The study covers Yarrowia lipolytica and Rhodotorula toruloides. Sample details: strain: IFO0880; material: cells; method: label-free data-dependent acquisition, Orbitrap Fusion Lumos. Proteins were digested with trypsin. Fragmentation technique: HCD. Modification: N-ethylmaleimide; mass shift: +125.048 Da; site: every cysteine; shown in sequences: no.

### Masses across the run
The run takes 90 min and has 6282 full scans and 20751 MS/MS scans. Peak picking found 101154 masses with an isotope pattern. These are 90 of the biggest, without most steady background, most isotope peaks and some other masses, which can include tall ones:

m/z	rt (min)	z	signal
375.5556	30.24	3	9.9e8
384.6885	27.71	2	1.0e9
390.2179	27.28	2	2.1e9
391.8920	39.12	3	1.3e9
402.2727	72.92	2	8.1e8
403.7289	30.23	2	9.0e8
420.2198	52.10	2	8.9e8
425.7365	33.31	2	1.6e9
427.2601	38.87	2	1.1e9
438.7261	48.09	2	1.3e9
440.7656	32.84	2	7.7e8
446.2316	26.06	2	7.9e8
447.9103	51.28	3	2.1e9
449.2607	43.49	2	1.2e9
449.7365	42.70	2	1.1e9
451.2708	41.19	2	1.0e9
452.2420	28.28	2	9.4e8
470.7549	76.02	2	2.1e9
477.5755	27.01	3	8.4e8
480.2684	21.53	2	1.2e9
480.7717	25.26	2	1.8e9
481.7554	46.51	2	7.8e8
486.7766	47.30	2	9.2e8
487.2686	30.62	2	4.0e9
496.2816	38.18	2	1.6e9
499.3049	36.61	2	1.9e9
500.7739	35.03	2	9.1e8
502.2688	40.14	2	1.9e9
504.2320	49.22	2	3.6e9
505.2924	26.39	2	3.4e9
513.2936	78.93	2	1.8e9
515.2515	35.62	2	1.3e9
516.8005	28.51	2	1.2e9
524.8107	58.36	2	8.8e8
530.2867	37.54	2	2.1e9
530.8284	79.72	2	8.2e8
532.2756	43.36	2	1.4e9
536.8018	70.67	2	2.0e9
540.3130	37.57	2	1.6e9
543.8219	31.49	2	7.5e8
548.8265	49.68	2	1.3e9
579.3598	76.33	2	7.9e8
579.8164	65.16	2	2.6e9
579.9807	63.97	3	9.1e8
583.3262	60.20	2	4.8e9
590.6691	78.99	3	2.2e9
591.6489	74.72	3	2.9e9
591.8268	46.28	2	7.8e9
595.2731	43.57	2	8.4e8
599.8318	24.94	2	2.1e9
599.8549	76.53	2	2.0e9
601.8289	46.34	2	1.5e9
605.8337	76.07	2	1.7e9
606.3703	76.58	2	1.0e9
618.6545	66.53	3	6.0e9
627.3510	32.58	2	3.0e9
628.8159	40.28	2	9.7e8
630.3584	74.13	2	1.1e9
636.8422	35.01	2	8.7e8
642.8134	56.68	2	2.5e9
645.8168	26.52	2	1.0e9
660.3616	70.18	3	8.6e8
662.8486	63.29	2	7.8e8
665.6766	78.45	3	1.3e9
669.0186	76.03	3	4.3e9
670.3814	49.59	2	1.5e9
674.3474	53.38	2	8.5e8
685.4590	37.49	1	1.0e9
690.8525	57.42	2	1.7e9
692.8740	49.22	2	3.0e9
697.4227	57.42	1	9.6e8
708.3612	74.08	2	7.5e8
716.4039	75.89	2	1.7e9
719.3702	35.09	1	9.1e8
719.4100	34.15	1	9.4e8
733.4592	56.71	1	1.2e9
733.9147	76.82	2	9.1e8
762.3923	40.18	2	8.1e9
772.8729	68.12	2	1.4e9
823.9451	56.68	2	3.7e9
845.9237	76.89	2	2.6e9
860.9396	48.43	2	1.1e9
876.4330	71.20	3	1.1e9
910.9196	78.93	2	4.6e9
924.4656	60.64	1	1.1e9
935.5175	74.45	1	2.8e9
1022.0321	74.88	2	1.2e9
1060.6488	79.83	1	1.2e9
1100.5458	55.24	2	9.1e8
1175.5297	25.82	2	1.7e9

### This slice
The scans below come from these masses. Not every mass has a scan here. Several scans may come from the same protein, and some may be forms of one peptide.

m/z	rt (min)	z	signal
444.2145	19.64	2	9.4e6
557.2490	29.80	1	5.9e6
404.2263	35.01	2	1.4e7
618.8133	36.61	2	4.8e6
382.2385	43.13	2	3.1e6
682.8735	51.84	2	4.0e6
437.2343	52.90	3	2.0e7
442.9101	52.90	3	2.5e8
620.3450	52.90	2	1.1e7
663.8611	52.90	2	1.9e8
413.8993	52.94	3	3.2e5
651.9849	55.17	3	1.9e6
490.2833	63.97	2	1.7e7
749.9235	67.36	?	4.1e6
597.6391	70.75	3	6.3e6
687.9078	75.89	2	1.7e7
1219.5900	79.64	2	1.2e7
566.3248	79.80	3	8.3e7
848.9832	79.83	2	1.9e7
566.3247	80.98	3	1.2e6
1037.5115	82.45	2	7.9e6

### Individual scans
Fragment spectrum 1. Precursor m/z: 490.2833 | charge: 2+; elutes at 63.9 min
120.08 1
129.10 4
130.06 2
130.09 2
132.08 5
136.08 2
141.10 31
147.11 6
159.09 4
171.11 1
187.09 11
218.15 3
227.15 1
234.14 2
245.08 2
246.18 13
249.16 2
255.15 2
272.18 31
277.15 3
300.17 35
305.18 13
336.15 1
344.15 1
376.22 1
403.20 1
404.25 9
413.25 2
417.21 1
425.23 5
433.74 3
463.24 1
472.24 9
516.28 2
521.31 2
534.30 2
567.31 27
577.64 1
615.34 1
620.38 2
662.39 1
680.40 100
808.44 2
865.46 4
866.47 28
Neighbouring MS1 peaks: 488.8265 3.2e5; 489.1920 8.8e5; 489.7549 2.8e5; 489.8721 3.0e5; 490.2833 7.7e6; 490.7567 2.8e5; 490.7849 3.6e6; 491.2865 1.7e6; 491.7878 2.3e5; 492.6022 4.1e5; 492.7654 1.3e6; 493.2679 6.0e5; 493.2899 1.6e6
Best match: LWLYVSAK
Certainty: 99%
Protein: arginine--tRNA ligase (FGENESH: predicted gene_12.5, A0A0K3CJX9)
Peak annotations:
147.11 y1 +K
218.15 y2 +A
305.18 y3 +S
404.25 y4 +V
567.31 y5 +Y
680.40 y6 +L
866.47 y7 +W
433.74 y7^2
300.17 b2 +LW
413.25 b3 +L
129.10 y1-18
130.09 y1-17
662.39 y6-18
425.23 y7-17^2
272.18 a2
249.16 int. LY-28
277.15 int. LY
376.22 int. LYV
136.08 imm(Y)
159.09 imm(W)

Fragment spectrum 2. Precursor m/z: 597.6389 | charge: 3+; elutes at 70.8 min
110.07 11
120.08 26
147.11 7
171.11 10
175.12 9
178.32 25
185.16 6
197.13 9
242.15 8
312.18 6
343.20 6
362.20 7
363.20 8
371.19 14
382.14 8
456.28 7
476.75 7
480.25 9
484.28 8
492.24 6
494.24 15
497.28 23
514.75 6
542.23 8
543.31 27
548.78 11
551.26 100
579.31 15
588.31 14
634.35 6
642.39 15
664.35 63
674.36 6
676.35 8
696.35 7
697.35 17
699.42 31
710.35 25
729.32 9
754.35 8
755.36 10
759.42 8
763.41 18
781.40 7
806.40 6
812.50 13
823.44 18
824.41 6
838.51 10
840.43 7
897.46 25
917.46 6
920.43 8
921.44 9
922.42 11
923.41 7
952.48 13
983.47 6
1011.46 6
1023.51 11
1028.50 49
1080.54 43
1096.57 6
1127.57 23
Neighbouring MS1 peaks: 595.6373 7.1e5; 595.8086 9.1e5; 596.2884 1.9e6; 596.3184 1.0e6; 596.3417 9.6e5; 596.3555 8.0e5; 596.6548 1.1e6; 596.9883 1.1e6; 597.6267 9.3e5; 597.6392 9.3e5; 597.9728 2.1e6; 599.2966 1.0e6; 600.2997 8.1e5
Best match: TLQHVNFGMVLGMSTR
Certainty: 99%
Protein: arginine--tRNA ligase (FGENESH: predicted gene_12.5, A0A0K3CJX9)
Peak annotations:
175.12 y1 +R
363.20 y3 +ST
494.24 y4 +M
551.26 y5 +G
664.35 y6 +L
763.41 y7 +V
343.20 b3 +TLQ
840.43 b7
897.46 b8 +G
1028.50 b9 +M
514.75 b9^2
1127.57 b10 +V
1080.54 y10-18
197.13 b2-18
1011.46 b9-17
171.11 int. LG
242.15 int. LQ
110.07 imm(H)
120.08 imm(F)

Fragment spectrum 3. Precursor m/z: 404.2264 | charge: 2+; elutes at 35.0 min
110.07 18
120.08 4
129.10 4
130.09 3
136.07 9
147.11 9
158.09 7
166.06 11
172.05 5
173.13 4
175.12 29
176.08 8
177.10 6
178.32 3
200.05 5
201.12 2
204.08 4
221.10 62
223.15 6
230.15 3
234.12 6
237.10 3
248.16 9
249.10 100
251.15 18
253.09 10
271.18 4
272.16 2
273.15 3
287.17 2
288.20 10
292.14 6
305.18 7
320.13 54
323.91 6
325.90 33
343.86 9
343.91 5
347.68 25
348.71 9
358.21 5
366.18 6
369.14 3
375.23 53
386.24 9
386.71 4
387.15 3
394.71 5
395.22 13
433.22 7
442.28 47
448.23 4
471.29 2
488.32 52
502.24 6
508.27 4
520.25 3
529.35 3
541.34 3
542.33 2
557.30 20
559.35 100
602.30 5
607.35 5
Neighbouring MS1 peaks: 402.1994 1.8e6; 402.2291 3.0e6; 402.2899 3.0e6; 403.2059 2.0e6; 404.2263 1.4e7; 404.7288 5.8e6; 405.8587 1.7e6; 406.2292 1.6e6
Best match: [Gln->pyro-Glu]-QHALSLR
Certainty: 99%
Protein: t-SNARE coiled-coil homology domain-containing protein (FGENESH: predicted gene_10.247, A0A0K3CIQ7)
Peak annotations:
175.12 y1 +R
288.20 y2 +L
375.23 y3 +S
488.32 y4 +L
559.35 y5 +A
348.71 y6^2 +H
249.10 b2 +[Gln->pyro-Glu]-QH
320.13 b3 +A
433.22 b4 +L
520.25 b5 +S
158.09 y1-17
271.18 y2-17
358.21 y3-17
471.29 y4-17
541.34 y5-18
542.33 y5-17
502.24 b5-18
221.10 a2
292.14 a3
395.22 parent-18^2
173.13 int. LS-28
201.12 int. LS
272.16 int. ALS
110.07 imm(H)

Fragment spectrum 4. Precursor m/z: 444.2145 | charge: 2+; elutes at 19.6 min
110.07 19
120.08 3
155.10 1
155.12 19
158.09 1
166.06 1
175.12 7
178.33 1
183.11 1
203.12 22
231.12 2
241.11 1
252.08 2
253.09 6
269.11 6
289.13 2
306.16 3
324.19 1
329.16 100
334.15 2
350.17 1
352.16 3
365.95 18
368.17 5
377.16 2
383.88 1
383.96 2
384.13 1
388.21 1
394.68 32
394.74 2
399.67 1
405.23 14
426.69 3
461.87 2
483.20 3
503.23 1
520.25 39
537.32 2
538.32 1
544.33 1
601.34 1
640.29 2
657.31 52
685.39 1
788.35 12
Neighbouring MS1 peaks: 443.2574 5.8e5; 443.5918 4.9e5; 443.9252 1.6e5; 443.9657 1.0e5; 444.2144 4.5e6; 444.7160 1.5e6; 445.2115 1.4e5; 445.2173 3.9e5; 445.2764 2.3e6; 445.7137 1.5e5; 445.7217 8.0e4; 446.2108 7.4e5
Best match: VMHDVMR
Certainty: 99%
Protein: arginine--tRNA ligase (FGENESH: predicted gene_12.5, A0A0K3CJX9)
Peak annotations:
175.12 y1 +R
306.16 y2 +M
405.23 y3 +V
520.25 y4 +D
657.31 y5 +H
329.16 y5^2
788.35 y6 +M
394.68 y6^2
231.12 b2 +VM
368.17 b3 +H
483.20 b4 +D
158.09 y1-17
289.13 y2-17
503.23 y4-17
640.29 y5-17
350.17 b3-18
203.12 a2
241.11 int. MH-28
253.09 int. HD
269.11 int. MH
352.16 int. HDV
384.13 int. MHD
110.07 imm(H)

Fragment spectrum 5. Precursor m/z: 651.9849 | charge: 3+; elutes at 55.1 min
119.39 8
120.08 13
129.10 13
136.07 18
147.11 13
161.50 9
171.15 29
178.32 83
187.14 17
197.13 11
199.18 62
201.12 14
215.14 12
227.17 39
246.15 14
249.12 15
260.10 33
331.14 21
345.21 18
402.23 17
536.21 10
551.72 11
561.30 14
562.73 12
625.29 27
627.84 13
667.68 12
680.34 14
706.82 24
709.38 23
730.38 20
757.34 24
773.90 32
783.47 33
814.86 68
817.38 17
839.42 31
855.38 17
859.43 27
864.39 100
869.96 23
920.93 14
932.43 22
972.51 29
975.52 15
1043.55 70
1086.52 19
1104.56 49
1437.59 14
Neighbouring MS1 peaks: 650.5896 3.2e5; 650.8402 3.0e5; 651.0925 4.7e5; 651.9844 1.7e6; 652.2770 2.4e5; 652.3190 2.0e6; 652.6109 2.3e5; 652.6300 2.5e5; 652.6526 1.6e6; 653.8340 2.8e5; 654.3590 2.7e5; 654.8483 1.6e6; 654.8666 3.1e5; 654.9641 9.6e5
Best match: IIVDTYGGW[Trp->Kynurenin]GAHGGGAFSGK
Certainty: 35%
Protein: S-adenosylmethionine synthase (AAT19DRAFT_13771, A0A2T0A9U3), if the peptide is right
Peak annotations:
147.11 y1 +K
680.34 y8
817.38 y9 +H
625.29 y14^2
706.82 y15^2 +Y
757.34 y16^2 +T
814.86 y17^2 +D
864.39 y18^2 +V
920.93 y19^2 +I
227.17 b2 +II
129.10 y1-18
855.38 y18-18^2
199.18 a2
120.08 imm(F)
136.07 imm(Y)

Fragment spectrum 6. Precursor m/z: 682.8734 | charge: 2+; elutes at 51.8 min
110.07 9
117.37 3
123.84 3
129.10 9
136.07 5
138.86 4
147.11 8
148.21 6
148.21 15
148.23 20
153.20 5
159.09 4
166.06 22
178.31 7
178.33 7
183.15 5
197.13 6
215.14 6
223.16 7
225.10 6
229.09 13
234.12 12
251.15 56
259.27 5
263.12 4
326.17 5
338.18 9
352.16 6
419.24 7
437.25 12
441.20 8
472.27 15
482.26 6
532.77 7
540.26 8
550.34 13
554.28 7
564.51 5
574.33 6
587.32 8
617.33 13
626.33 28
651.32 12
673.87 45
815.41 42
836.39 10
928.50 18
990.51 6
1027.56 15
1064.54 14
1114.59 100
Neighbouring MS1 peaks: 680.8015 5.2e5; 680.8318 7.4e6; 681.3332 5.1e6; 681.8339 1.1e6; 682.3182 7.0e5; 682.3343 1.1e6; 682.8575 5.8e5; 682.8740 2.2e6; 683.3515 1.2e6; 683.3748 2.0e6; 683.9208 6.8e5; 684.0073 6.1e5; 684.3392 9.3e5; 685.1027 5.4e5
Best match: IHSVLPEVDVEK
Certainty: 50%
Other candidates: IHSVIPEVDVEK (50%)
I/L variants: identical fragment masses.
Protein: arginine--tRNA ligase (FGENESH: predicted gene_12.5, A0A0K3CJX9)
Peak annotations for the leading candidate:
147.11 y1 +K
815.41 y7
928.50 y8 +L
1027.56 y9 +V
1114.59 y10 +S
626.33 y11^2 +H
251.15 b2 +IH
338.18 b3 +S
437.25 b4 +V
550.34 b5 +L
990.51 b9
129.10 y1-18
617.33 y11-18^2
419.24 b4-18
223.16 a2
673.87 parent-18^2
225.10 int. HS
326.17 int. PEV
540.26 int. PEVDV
110.07 imm(H)

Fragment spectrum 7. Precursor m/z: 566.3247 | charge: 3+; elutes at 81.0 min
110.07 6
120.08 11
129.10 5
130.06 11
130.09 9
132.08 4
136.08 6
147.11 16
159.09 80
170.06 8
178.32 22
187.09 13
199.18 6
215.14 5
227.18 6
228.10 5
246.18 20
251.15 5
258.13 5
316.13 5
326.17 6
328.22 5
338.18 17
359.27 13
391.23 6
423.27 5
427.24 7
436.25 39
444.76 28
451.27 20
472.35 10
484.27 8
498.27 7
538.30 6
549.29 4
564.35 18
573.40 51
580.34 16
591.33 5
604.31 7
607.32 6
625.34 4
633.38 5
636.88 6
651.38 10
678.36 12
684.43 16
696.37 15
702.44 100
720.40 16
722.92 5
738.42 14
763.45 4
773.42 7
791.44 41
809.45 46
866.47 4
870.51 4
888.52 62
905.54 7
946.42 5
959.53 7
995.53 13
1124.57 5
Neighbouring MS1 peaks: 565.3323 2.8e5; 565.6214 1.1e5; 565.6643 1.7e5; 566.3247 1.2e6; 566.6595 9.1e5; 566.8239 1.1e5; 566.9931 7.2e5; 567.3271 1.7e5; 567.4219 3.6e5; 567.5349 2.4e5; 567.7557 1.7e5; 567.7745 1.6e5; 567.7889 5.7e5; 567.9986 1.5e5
Best match: LSHLISSAWETLIVK
Certainty: 99%
Protein: arginine--tRNA ligase (FGENESH: predicted gene_12.5, A0A0K3CJX9)
Peak annotations:
147.11 y1 +K
246.18 y2 +V
359.27 y3 +I
472.35 y4 +L
573.40 y5 +T
702.44 y6 +E
888.52 y7 +W
444.76 y7^2
338.18 b3 +LSH
451.27 b4 +L
564.35 b5 +I
651.38 b6 +S
738.42 b7 +S
809.45 b8 +A
995.53 b9 +W
498.27 b9^2
1124.57 b10 +E
129.10 y1-18
130.09 y1-17
684.43 y6-18
870.51 y7-18
436.25 y7-17^2
720.40 b7-18
791.44 b8-18
604.31 b11-18^2
423.27 a4
199.18 int. LI-28
215.14 int. TL
227.18 int. LI
251.15 int. HL
258.13 int. AW
316.13 int. WE
328.22 int. TLI
110.07 imm(H)
159.09 imm(W)

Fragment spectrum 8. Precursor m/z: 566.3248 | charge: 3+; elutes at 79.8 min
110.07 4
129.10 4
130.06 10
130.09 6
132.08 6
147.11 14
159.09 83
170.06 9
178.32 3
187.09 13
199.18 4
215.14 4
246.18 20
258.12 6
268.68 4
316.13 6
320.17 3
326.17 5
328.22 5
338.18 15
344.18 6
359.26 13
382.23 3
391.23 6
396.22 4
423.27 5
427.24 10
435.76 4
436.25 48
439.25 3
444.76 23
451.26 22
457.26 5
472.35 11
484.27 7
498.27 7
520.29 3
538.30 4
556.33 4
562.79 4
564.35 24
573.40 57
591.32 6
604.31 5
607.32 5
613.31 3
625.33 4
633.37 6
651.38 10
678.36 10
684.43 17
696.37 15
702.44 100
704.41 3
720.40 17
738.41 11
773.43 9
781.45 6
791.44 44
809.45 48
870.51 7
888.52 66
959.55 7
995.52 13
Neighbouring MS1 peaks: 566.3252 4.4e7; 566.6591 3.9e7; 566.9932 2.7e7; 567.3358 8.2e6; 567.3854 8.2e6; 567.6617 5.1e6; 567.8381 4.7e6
Same precursor as scan 7. The peaks in common include scan 7's y1, y2, y3, y4, y5, y6, y7 and y7^2.
Best match: LSHLISSAWETLIVK
Certainty: 99%
Protein: arginine--tRNA ligase (FGENESH: predicted gene_12.5, A0A0K3CJX9)
Peak annotations:
147.11 y1 +K
246.18 y2 +V
359.26 y3 +I
472.35 y4 +L
573.40 y5 +T
702.44 y6 +E
888.52 y7 +W
444.76 y7^2
959.55 y8 +A
338.18 b3 +LSH
451.26 b4 +L
564.35 b5 +I
651.38 b6 +S
738.41 b7 +S
809.45 b8 +A
995.52 b9 +W
498.27 b9^2
562.79 b10^2 +E
613.31 b11^2 +T
129.10 y1-18
130.09 y1-17
684.43 y6-18
870.51 y7-18
435.76 y7-18^2
436.25 y7-17^2
320.17 b3-18
633.37 b6-18
720.40 b7-18
791.44 b8-18
396.22 b8-18^2
604.31 b11-18^2
423.27 a4
781.45 a8
215.14 int. TL
258.12 int. AW
316.13 int. WE
326.17 int. ETL-18
328.22 int. TLI
344.18 int. ETL
457.26 int. ETLI
110.07 imm(H)
159.09 imm(W)

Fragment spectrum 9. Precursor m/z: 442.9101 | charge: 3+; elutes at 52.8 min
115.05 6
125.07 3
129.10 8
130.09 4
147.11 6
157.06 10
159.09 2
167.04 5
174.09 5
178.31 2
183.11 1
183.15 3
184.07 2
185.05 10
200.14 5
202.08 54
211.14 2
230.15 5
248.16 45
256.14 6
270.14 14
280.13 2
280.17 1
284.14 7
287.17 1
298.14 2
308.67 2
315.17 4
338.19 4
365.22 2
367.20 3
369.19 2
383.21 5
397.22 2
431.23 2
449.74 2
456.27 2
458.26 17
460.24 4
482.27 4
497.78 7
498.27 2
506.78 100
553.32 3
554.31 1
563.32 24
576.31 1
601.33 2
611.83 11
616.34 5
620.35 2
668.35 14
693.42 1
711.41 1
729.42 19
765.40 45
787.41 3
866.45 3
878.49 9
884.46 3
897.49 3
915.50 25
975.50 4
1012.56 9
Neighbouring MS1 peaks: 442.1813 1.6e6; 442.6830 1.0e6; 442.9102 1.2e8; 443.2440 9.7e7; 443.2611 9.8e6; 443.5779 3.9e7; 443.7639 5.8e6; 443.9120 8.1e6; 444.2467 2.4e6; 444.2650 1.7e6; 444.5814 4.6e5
Best match: SNLPWLRPDTK
Certainty: 99%
Protein: S-adenosylmethionine synthase (AAT19DRAFT_13771, A0A2T0A9U3)
Peak annotations:
147.11 y1 +K
248.16 y2 +T
460.24 y4 +PD
616.34 y5 +R
308.67 y5^2
729.42 y6 +L
365.22 y6^2
915.50 y7 +W
458.26 y7^2
1012.56 y8 +P
506.78 y8^2
338.19 y8^3
563.32 y9^2 +L
620.35 y10^2 +N
202.08 b2 +SN
315.17 b3 +L
129.10 y1-18
130.09 y1-17
230.15 y2-18
711.41 y6-18
897.49 y7-18
449.74 y7-17^2
497.78 y8-18^2
498.27 y8-17^2
611.83 y10-17^2
184.07 b2-18
185.05 b2-17
298.14 b3-17
174.09 a2
287.17 a3
183.15 int. LP-28
211.14 int. LP
256.14 int. PW-28
284.14 int. PW
369.19 int. RPD
397.22 int. LPW
456.27 int. WLR
482.27 int. LRPD
553.32 int. PWLR
765.40 int. PWLRPD
159.09 imm(W)

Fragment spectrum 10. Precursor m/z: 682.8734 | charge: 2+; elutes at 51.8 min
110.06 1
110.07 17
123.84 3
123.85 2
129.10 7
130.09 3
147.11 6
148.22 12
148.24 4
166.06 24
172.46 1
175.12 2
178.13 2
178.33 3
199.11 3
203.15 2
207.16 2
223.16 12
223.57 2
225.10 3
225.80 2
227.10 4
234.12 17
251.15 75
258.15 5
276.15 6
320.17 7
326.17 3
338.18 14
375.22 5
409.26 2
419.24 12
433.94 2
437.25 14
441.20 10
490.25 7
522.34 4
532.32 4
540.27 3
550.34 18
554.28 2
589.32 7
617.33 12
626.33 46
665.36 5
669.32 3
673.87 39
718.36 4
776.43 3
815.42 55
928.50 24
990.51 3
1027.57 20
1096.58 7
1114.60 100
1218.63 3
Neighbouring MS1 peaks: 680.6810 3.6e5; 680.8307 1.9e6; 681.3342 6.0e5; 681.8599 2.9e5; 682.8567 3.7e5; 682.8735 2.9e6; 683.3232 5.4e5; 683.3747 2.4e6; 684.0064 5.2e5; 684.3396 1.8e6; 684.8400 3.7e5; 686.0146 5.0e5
Best match: IHSVLPEVDVEK
Certainty: 50%
Other candidates: IHSVIPEVDVEK (50%)
I/L variants: identical fragment masses.
Protein: arginine--tRNA ligase (FGENESH: predicted gene_12.5, A0A0K3CJX9)
Peak annotations for the leading candidate:
147.11 y1 +K
276.15 y2 +E
375.22 y3 +V
490.25 y4 +D
589.32 y5 +V
718.36 y6 +E
815.42 y7 +P
928.50 y8 +L
1027.57 y9 +V
1114.60 y10 +S
626.33 y11^2 +H
251.15 b2 +IH
338.18 b3 +S
437.25 b4 +V
550.34 b5 +L
776.43 b7 +PE
1218.63 b11
129.10 y1-18
130.09 y1-17
258.15 y2-18
1096.58 y10-18
617.33 y11-18^2
320.17 b3-18
419.24 b4-18
532.32 b5-18
223.16 a2
409.26 a4
522.34 a5
673.87 parent-18^2
199.11 int. PE-28
225.10 int. HS
227.10 int. PE
326.17 int. PEV
441.20 int. PEVD
540.27 int. PEVDV
110.07 imm(H)

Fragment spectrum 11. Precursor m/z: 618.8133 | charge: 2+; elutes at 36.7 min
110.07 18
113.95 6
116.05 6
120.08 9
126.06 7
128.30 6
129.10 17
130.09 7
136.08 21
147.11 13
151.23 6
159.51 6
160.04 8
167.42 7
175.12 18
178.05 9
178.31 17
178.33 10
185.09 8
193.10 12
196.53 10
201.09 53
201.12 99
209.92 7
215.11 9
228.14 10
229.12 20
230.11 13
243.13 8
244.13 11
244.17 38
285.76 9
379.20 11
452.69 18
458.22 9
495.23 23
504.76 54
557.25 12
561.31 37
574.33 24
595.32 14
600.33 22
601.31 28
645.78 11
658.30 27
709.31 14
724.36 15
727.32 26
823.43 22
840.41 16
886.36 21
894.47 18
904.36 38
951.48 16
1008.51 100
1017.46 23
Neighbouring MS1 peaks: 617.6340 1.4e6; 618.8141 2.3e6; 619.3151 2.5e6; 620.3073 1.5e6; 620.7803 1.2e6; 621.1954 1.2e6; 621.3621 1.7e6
Best match: DIGGAVERYEK
Certainty: 99%
Protein: arginine--tRNA ligase (FGENESH: predicted gene_12.5, A0A0K3CJX9)
Peak annotations:
147.11 y1 +K
595.32 y4 +RYE
724.36 y5 +E
823.43 y6 +V
894.47 y7 +A
951.48 y8 +G
1008.51 y9 +G
504.76 y9^2
561.31 y10^2 +I
229.12 b2 +DI
129.10 y1-18
130.09 y1-17
201.12 a2
136.08 imm(Y)

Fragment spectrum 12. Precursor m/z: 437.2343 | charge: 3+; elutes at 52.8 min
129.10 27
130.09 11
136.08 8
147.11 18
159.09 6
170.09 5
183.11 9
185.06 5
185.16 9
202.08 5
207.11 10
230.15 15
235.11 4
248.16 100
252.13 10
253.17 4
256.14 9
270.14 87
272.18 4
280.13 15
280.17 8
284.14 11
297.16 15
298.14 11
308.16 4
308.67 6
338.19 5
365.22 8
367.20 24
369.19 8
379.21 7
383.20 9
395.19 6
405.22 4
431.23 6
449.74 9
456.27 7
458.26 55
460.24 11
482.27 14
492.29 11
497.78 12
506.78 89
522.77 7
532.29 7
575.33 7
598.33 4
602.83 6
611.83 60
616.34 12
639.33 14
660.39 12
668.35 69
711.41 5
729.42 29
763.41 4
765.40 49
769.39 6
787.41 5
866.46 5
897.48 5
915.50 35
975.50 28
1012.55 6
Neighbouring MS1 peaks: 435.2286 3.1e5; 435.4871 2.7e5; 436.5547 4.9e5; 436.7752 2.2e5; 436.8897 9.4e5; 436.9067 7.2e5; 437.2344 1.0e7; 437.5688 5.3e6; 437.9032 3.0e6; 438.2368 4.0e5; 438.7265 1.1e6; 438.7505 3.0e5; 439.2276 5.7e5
Relative to scan 9, this peptide measures about 17.03 Da lighter. Shared peaks include that scan's y5^2, y6, y6^2, y7, y7^2, y8, y8^2 and y8^3. Moved by the same mass, divided by the ion's charge: scan 9's b2 to 185.06, b3 to 298.14, y10^2 to 611.83.
Best match: SN[Ammonia-loss]LPWLRPDTK
Certainty: 65%
Protein: S-adenosylmethionine synthase (AAT19DRAFT_13771, A0A2T0A9U3), if the peptide is right
Peak annotations:
147.11 y1 +K
248.16 y2 +T
460.24 y4 +PD
616.34 y5 +R
308.67 y5^2
729.42 y6 +L
365.22 y6^2
915.50 y7 +W
458.26 y7^2
1012.55 y8 +P
506.78 y8^2
338.19 y8^3
611.83 y10^2 +N[Ammonia-loss]L
185.06 b2 +SN[Ammonia-loss]
298.14 b3 +L
395.19 b4 +P
129.10 y1-18
130.09 y1-17
230.15 y2-18
598.33 y5-18
711.41 y6-18
449.74 y7-17^2
497.78 y8-18^2
602.83 y10-18^2
280.13 b3-18
522.77 b9-18^2
270.14 a3
367.20 a4
431.23 parent-18^3
256.14 int. PW-28
284.14 int. PW
308.16 int. N[Ammonia-loss]LP
369.19 int. RPD
456.27 int. WLR
482.27 int. LRPD
765.40 int. PWLRPD
159.09 imm(W)

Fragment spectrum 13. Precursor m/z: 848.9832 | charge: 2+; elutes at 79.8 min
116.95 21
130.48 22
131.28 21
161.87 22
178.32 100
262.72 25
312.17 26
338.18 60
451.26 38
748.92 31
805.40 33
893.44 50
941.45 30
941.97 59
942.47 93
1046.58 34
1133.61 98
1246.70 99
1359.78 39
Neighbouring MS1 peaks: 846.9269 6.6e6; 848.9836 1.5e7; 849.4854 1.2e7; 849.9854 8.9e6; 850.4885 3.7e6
Best match: LSHLISSAWETLIVK
Certainty: 90%
Protein: arginine--tRNA ligase (FGENESH: predicted gene_12.5, A0A0K3CJX9)
Peak annotations:
1046.58 y9
1133.61 y10 +S
1246.70 y11 +I
1359.78 y12 +L
748.92 y13^2 +H
338.18 b3 +LSH
451.26 b4 +L

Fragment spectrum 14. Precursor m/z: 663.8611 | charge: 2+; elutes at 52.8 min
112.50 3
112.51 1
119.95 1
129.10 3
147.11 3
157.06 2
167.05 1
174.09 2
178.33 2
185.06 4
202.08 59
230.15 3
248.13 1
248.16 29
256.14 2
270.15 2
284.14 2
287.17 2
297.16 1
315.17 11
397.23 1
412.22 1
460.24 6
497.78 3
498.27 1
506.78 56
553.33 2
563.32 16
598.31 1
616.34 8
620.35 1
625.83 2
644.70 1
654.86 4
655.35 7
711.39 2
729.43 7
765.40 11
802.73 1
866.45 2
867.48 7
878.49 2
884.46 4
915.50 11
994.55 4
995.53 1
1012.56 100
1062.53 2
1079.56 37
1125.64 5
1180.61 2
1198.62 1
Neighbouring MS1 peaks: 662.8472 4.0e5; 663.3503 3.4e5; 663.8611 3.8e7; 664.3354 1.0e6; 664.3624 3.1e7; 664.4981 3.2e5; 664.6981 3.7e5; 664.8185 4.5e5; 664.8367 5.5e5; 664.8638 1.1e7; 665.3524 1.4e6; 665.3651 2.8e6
The same neutral mass as scan 9, at another charge and at about the same time. Recurring here: scan 9's y4, y5, y6, y7, y8, y8^2, y9^2 and y10^2.
Best match: SNLPWLRPDTK
Certainty: 99%
Protein: S-adenosylmethionine synthase (AAT19DRAFT_13771, A0A2T0A9U3)
Peak annotations:
147.11 y1 +K
248.16 y2 +T
460.24 y4 +PD
616.34 y5 +R
729.43 y6 +L
915.50 y7 +W
1012.56 y8 +P
506.78 y8^2
1125.64 y9 +L
563.32 y9^2
620.35 y10^2 +N
202.08 b2 +SN
315.17 b3 +L
412.22 b4 +P
711.39 b6 +WL
867.48 b7 +R
1079.56 b9 +PD
1180.61 b10 +T
129.10 y1-18
230.15 y2-18
994.55 y8-18
995.53 y8-17
497.78 y8-18^2
498.27 y8-17^2
185.06 b2-17
297.16 b3-18
1062.53 b9-17
174.09 a2
287.17 a3
654.86 parent-18^2
655.35 parent-17^2
256.14 int. PW-28
284.14 int. PW
397.23 int. LPW
553.33 int. PWLR
765.40 int. PWLRPD

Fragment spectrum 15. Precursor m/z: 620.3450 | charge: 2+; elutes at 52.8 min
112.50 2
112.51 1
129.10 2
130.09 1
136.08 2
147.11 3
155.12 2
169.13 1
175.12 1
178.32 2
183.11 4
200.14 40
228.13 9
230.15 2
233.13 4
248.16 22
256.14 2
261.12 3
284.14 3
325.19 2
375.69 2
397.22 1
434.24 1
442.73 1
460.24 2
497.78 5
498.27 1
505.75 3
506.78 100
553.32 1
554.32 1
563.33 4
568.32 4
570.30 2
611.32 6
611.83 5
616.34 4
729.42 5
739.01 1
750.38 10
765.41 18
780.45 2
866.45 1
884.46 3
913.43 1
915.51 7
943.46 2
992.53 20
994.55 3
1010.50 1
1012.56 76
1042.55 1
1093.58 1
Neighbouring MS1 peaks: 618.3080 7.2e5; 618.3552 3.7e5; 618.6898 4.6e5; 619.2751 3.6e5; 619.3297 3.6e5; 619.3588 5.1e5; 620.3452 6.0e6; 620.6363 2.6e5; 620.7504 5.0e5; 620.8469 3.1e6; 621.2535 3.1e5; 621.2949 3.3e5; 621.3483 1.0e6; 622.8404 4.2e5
Against scan 14, this peptide measures about 87.03 Da lighter. The two peak together, so the shorter may have broken off the longer in the ion source. The peaks in common include that scan's y2, y4, y5, y6, y7, y8, y8^2 and y9^2. Shifted by that mass: that scan's b3 to 228.13 (b2 here), b4 to 325.19 (b3 here), b7 to 780.45 (b6 here), b9 to 992.53 (b8 here), b10 to 1093.58 (b9 here).
Best match: NLPWLRPDTK
Certainty: 99%
Protein: S-adenosylmethionine synthase (AAT19DRAFT_13771, A0A2T0A9U3)
Peak annotations:
147.11 y1 +K
248.16 y2 +T
460.24 y4 +PD
616.34 y5 +R
729.42 y6 +L
915.51 y7 +W
1012.56 y8 +P
506.78 y8^2
563.33 y9^2 +L
228.13 b2 +NL
325.19 b3 +P
780.45 b6 +WLR
992.53 b8 +PD
1093.58 b9 +T
129.10 y1-18
130.09 y1-17
230.15 y2-18
994.55 y8-18
497.78 y8-18^2
498.27 y8-17^2
554.32 y9-18^2
200.14 a2
611.83 parent-17^2
256.14 int. PW-28
284.14 int. PW
397.22 int. LPW
553.32 int. PWLR
765.41 int. PWLRPD

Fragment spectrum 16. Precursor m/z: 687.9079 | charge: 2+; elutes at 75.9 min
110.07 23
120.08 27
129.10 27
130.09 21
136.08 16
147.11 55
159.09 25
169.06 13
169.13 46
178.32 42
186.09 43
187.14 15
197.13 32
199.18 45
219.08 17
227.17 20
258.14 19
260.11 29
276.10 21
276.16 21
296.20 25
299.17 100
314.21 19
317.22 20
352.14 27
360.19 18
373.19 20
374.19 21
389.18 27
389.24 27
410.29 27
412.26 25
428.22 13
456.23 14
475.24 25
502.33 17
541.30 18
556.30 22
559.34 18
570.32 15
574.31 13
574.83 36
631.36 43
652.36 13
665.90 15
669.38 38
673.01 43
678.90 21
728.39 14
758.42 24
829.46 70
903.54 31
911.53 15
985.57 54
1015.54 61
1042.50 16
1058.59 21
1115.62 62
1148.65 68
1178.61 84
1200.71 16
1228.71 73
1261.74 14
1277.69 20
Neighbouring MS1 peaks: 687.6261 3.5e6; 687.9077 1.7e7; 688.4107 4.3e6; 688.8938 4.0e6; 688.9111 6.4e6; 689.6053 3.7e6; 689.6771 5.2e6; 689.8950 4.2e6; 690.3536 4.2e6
Best match: no reliable match

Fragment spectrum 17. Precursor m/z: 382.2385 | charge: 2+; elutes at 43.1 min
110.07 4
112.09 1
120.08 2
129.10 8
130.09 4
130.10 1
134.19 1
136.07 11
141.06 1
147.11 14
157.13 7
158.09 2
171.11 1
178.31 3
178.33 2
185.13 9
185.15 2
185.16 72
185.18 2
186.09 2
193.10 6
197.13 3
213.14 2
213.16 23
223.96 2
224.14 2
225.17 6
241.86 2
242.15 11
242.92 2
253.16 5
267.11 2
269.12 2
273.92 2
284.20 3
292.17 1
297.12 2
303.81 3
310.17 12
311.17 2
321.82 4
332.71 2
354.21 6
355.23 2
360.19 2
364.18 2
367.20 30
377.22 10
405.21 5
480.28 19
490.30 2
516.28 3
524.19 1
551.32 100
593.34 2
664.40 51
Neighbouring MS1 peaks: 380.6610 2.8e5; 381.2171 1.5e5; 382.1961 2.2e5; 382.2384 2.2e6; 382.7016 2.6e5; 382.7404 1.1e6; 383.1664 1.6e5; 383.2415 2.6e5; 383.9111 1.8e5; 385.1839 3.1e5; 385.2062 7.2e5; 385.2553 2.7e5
Best match: VLALGYK
Certainty: 98%
Protein: BY PROTMAP: gi|342320632|gb|EGU12571.1| Endoplasmic reticulum Ca-transporting P-type ATPase [Rhodotorula glutinis ATCC 204091] (FGENESH: predicted gene_1.103, A0A0K3C6G6)
Peak annotations:
147.11 y1 +K
310.17 y2 +Y
367.20 y3 +G
480.28 y4 +L
551.32 y5 +A
664.40 y6 +L
332.71 y6^2
213.16 b2 +VL
284.20 b3 +A
129.10 y1-18
130.09 y1-17
292.17 y2-18
185.16 a2
157.13 int. LA-28
171.11 int. LG
185.13 int. LA
242.15 int. ALG
355.23 int. LALG
405.21 int. ALGY
136.07 imm(Y)

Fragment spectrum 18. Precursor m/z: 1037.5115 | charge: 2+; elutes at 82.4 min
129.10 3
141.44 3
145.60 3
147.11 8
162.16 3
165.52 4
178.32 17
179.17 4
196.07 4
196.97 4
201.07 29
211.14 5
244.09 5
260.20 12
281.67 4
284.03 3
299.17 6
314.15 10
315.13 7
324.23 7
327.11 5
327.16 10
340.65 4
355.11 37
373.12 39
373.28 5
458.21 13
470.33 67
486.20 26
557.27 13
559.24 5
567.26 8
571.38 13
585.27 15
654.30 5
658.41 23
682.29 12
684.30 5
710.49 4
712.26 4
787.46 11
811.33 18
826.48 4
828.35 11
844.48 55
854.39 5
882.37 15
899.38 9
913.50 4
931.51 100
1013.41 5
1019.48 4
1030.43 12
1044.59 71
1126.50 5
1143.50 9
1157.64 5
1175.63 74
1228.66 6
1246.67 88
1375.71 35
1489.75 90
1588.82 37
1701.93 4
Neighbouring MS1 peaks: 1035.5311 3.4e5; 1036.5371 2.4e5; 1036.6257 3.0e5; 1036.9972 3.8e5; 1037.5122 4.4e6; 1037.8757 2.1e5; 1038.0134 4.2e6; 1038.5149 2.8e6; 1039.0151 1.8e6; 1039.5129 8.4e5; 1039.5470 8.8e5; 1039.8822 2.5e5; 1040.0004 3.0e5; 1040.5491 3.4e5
Best match: GSCIVNEAMLSGESTPLLK
Certainty: 99%
Protein: BY PROTMAP: gi|342320632|gb|EGU12571.1| Endoplasmic reticulum Ca-transporting P-type ATPase [Rhodotorula glutinis ATCC 204091] (FGENESH: predicted gene_1.103, A0A0K3C6G6)
Peak annotations:
147.11 y1 +K
260.20 y2 +L
373.28 y3 +L
470.33 y4 +P
571.38 y5 +T
658.41 y6 +S
787.46 y7 +E
844.48 y8 +G
931.51 y9 +S
1044.59 y10 +L
1175.63 y11 +M
1246.67 y12 +A
1375.71 y13 +E
1489.75 y14 +N
1588.82 y15 +V
373.12 b3 +GSC
486.20 b4 +I
585.27 b5 +V
828.35 b7 +NE
1030.43 b9 +AM
129.10 y1-18
913.50 y9-18
1228.66 y12-18
355.11 b3-18
567.26 b5-18
682.29 b6-17
811.33 b7-17
882.37 b8-17
1013.41 b9-17
1126.50 b10-17
458.21 a4
557.27 a5
211.14 int. PL
244.09 int. NE
315.13 int. NEA
324.23 int. PLL

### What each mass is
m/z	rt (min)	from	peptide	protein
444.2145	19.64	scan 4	VMHDVMR	arginine--tRNA ligase (A0A0K3CJX9)
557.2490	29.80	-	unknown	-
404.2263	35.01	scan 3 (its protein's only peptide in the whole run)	[Gln->pyro-Glu]-QHALSLR	t-SNARE coiled-coil homology domain-containing protein (A0A0K3CIQ7) (rests on one peptide)
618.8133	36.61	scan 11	DIGGAVERYEK	arginine--tRNA ligase (A0A0K3CJX9)
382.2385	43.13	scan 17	VLALGYK	BY PROTMAP: gi|342320632|gb|EGU12571.1| Endoplasmic reticulum Ca-transporting P-type ATPase [Rhodotorula glutinis ATCC 204091] (A0A0K3C6G6)
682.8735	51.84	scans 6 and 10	IHSVLPEVDVEK (I or L uncertain)	arginine--tRNA ligase (A0A0K3CJX9)
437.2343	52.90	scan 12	SN[Ammonia-loss]LPWLRPDTK (uncertain)	S-adenosylmethionine synthase (A0A2T0A9U3), if the peptide is right
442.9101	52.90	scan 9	SNLPWLRPDTK	S-adenosylmethionine synthase (A0A2T0A9U3)
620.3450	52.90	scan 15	NLPWLRPDTK	S-adenosylmethionine synthase (A0A2T0A9U3)
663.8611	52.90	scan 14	SNLPWLRPDTK	S-adenosylmethionine synthase (A0A2T0A9U3)
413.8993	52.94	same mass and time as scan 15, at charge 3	NLPWLRPDTK	S-adenosylmethionine synthase (A0A2T0A9U3)
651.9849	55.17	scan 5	IIVDTYGGW[Trp->Kynurenin]GAHGGGAFSGK (only a guess)	S-adenosylmethionine synthase (A0A2T0A9U3), if the peptide is right
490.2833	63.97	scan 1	LWLYVSAK	arginine--tRNA ligase (A0A0K3CJX9)
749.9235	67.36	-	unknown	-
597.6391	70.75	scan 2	TLQHVNFGMVLGMSTR	arginine--tRNA ligase (A0A0K3CJX9)
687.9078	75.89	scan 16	unknown	-
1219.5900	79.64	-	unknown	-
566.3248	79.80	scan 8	LSHLISSAWETLIVK	arginine--tRNA ligase (A0A0K3CJX9)
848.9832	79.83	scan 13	LSHLISSAWETLIVK	arginine--tRNA ligase (A0A0K3CJX9)
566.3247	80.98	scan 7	LSHLISSAWETLIVK	arginine--tRNA ligase (A0A0K3CJX9)
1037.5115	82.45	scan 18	GSCIVNEAMLSGESTPLLK	BY PROTMAP: gi|342320632|gb|EGU12571.1| Endoplasmic reticulum Ca-transporting P-type ATPase [Rhodotorula glutinis ATCC 204091] (A0A0K3C6G6)

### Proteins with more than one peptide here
- Scans 1, 2, 4, 6, 7, 8, 10, 11 and 13: 6 peptides of arginine--tRNA ligase (FGENESH: predicted gene_12.5, A0A0K3CJX9). These scans cover residues 37-48, 374-384, 419-434, 451-457, 585-599 and 610-617 of its 635 residues.
- Scans 9, 14 and 15: 2 peptides of S-adenosylmethionine synthase (AAT19DRAFT_13771, A0A2T0A9U3). These scans cover residues 198-208 of its 425 residues. Scans 5 and 12 may belong here too.
- Scans 17 and 18: 2 peptides of BY PROTMAP: gi|342320632|gb|EGU12571.1| Endoplasmic reticulum Ca-transporting P-type ATPase [Rhodotorula glutinis ATCC 204091] (FGENESH: predicted gene_1.103, A0A0K3C6G6). These scans cover residues 373-391 and 718-724 of its 1978 residues.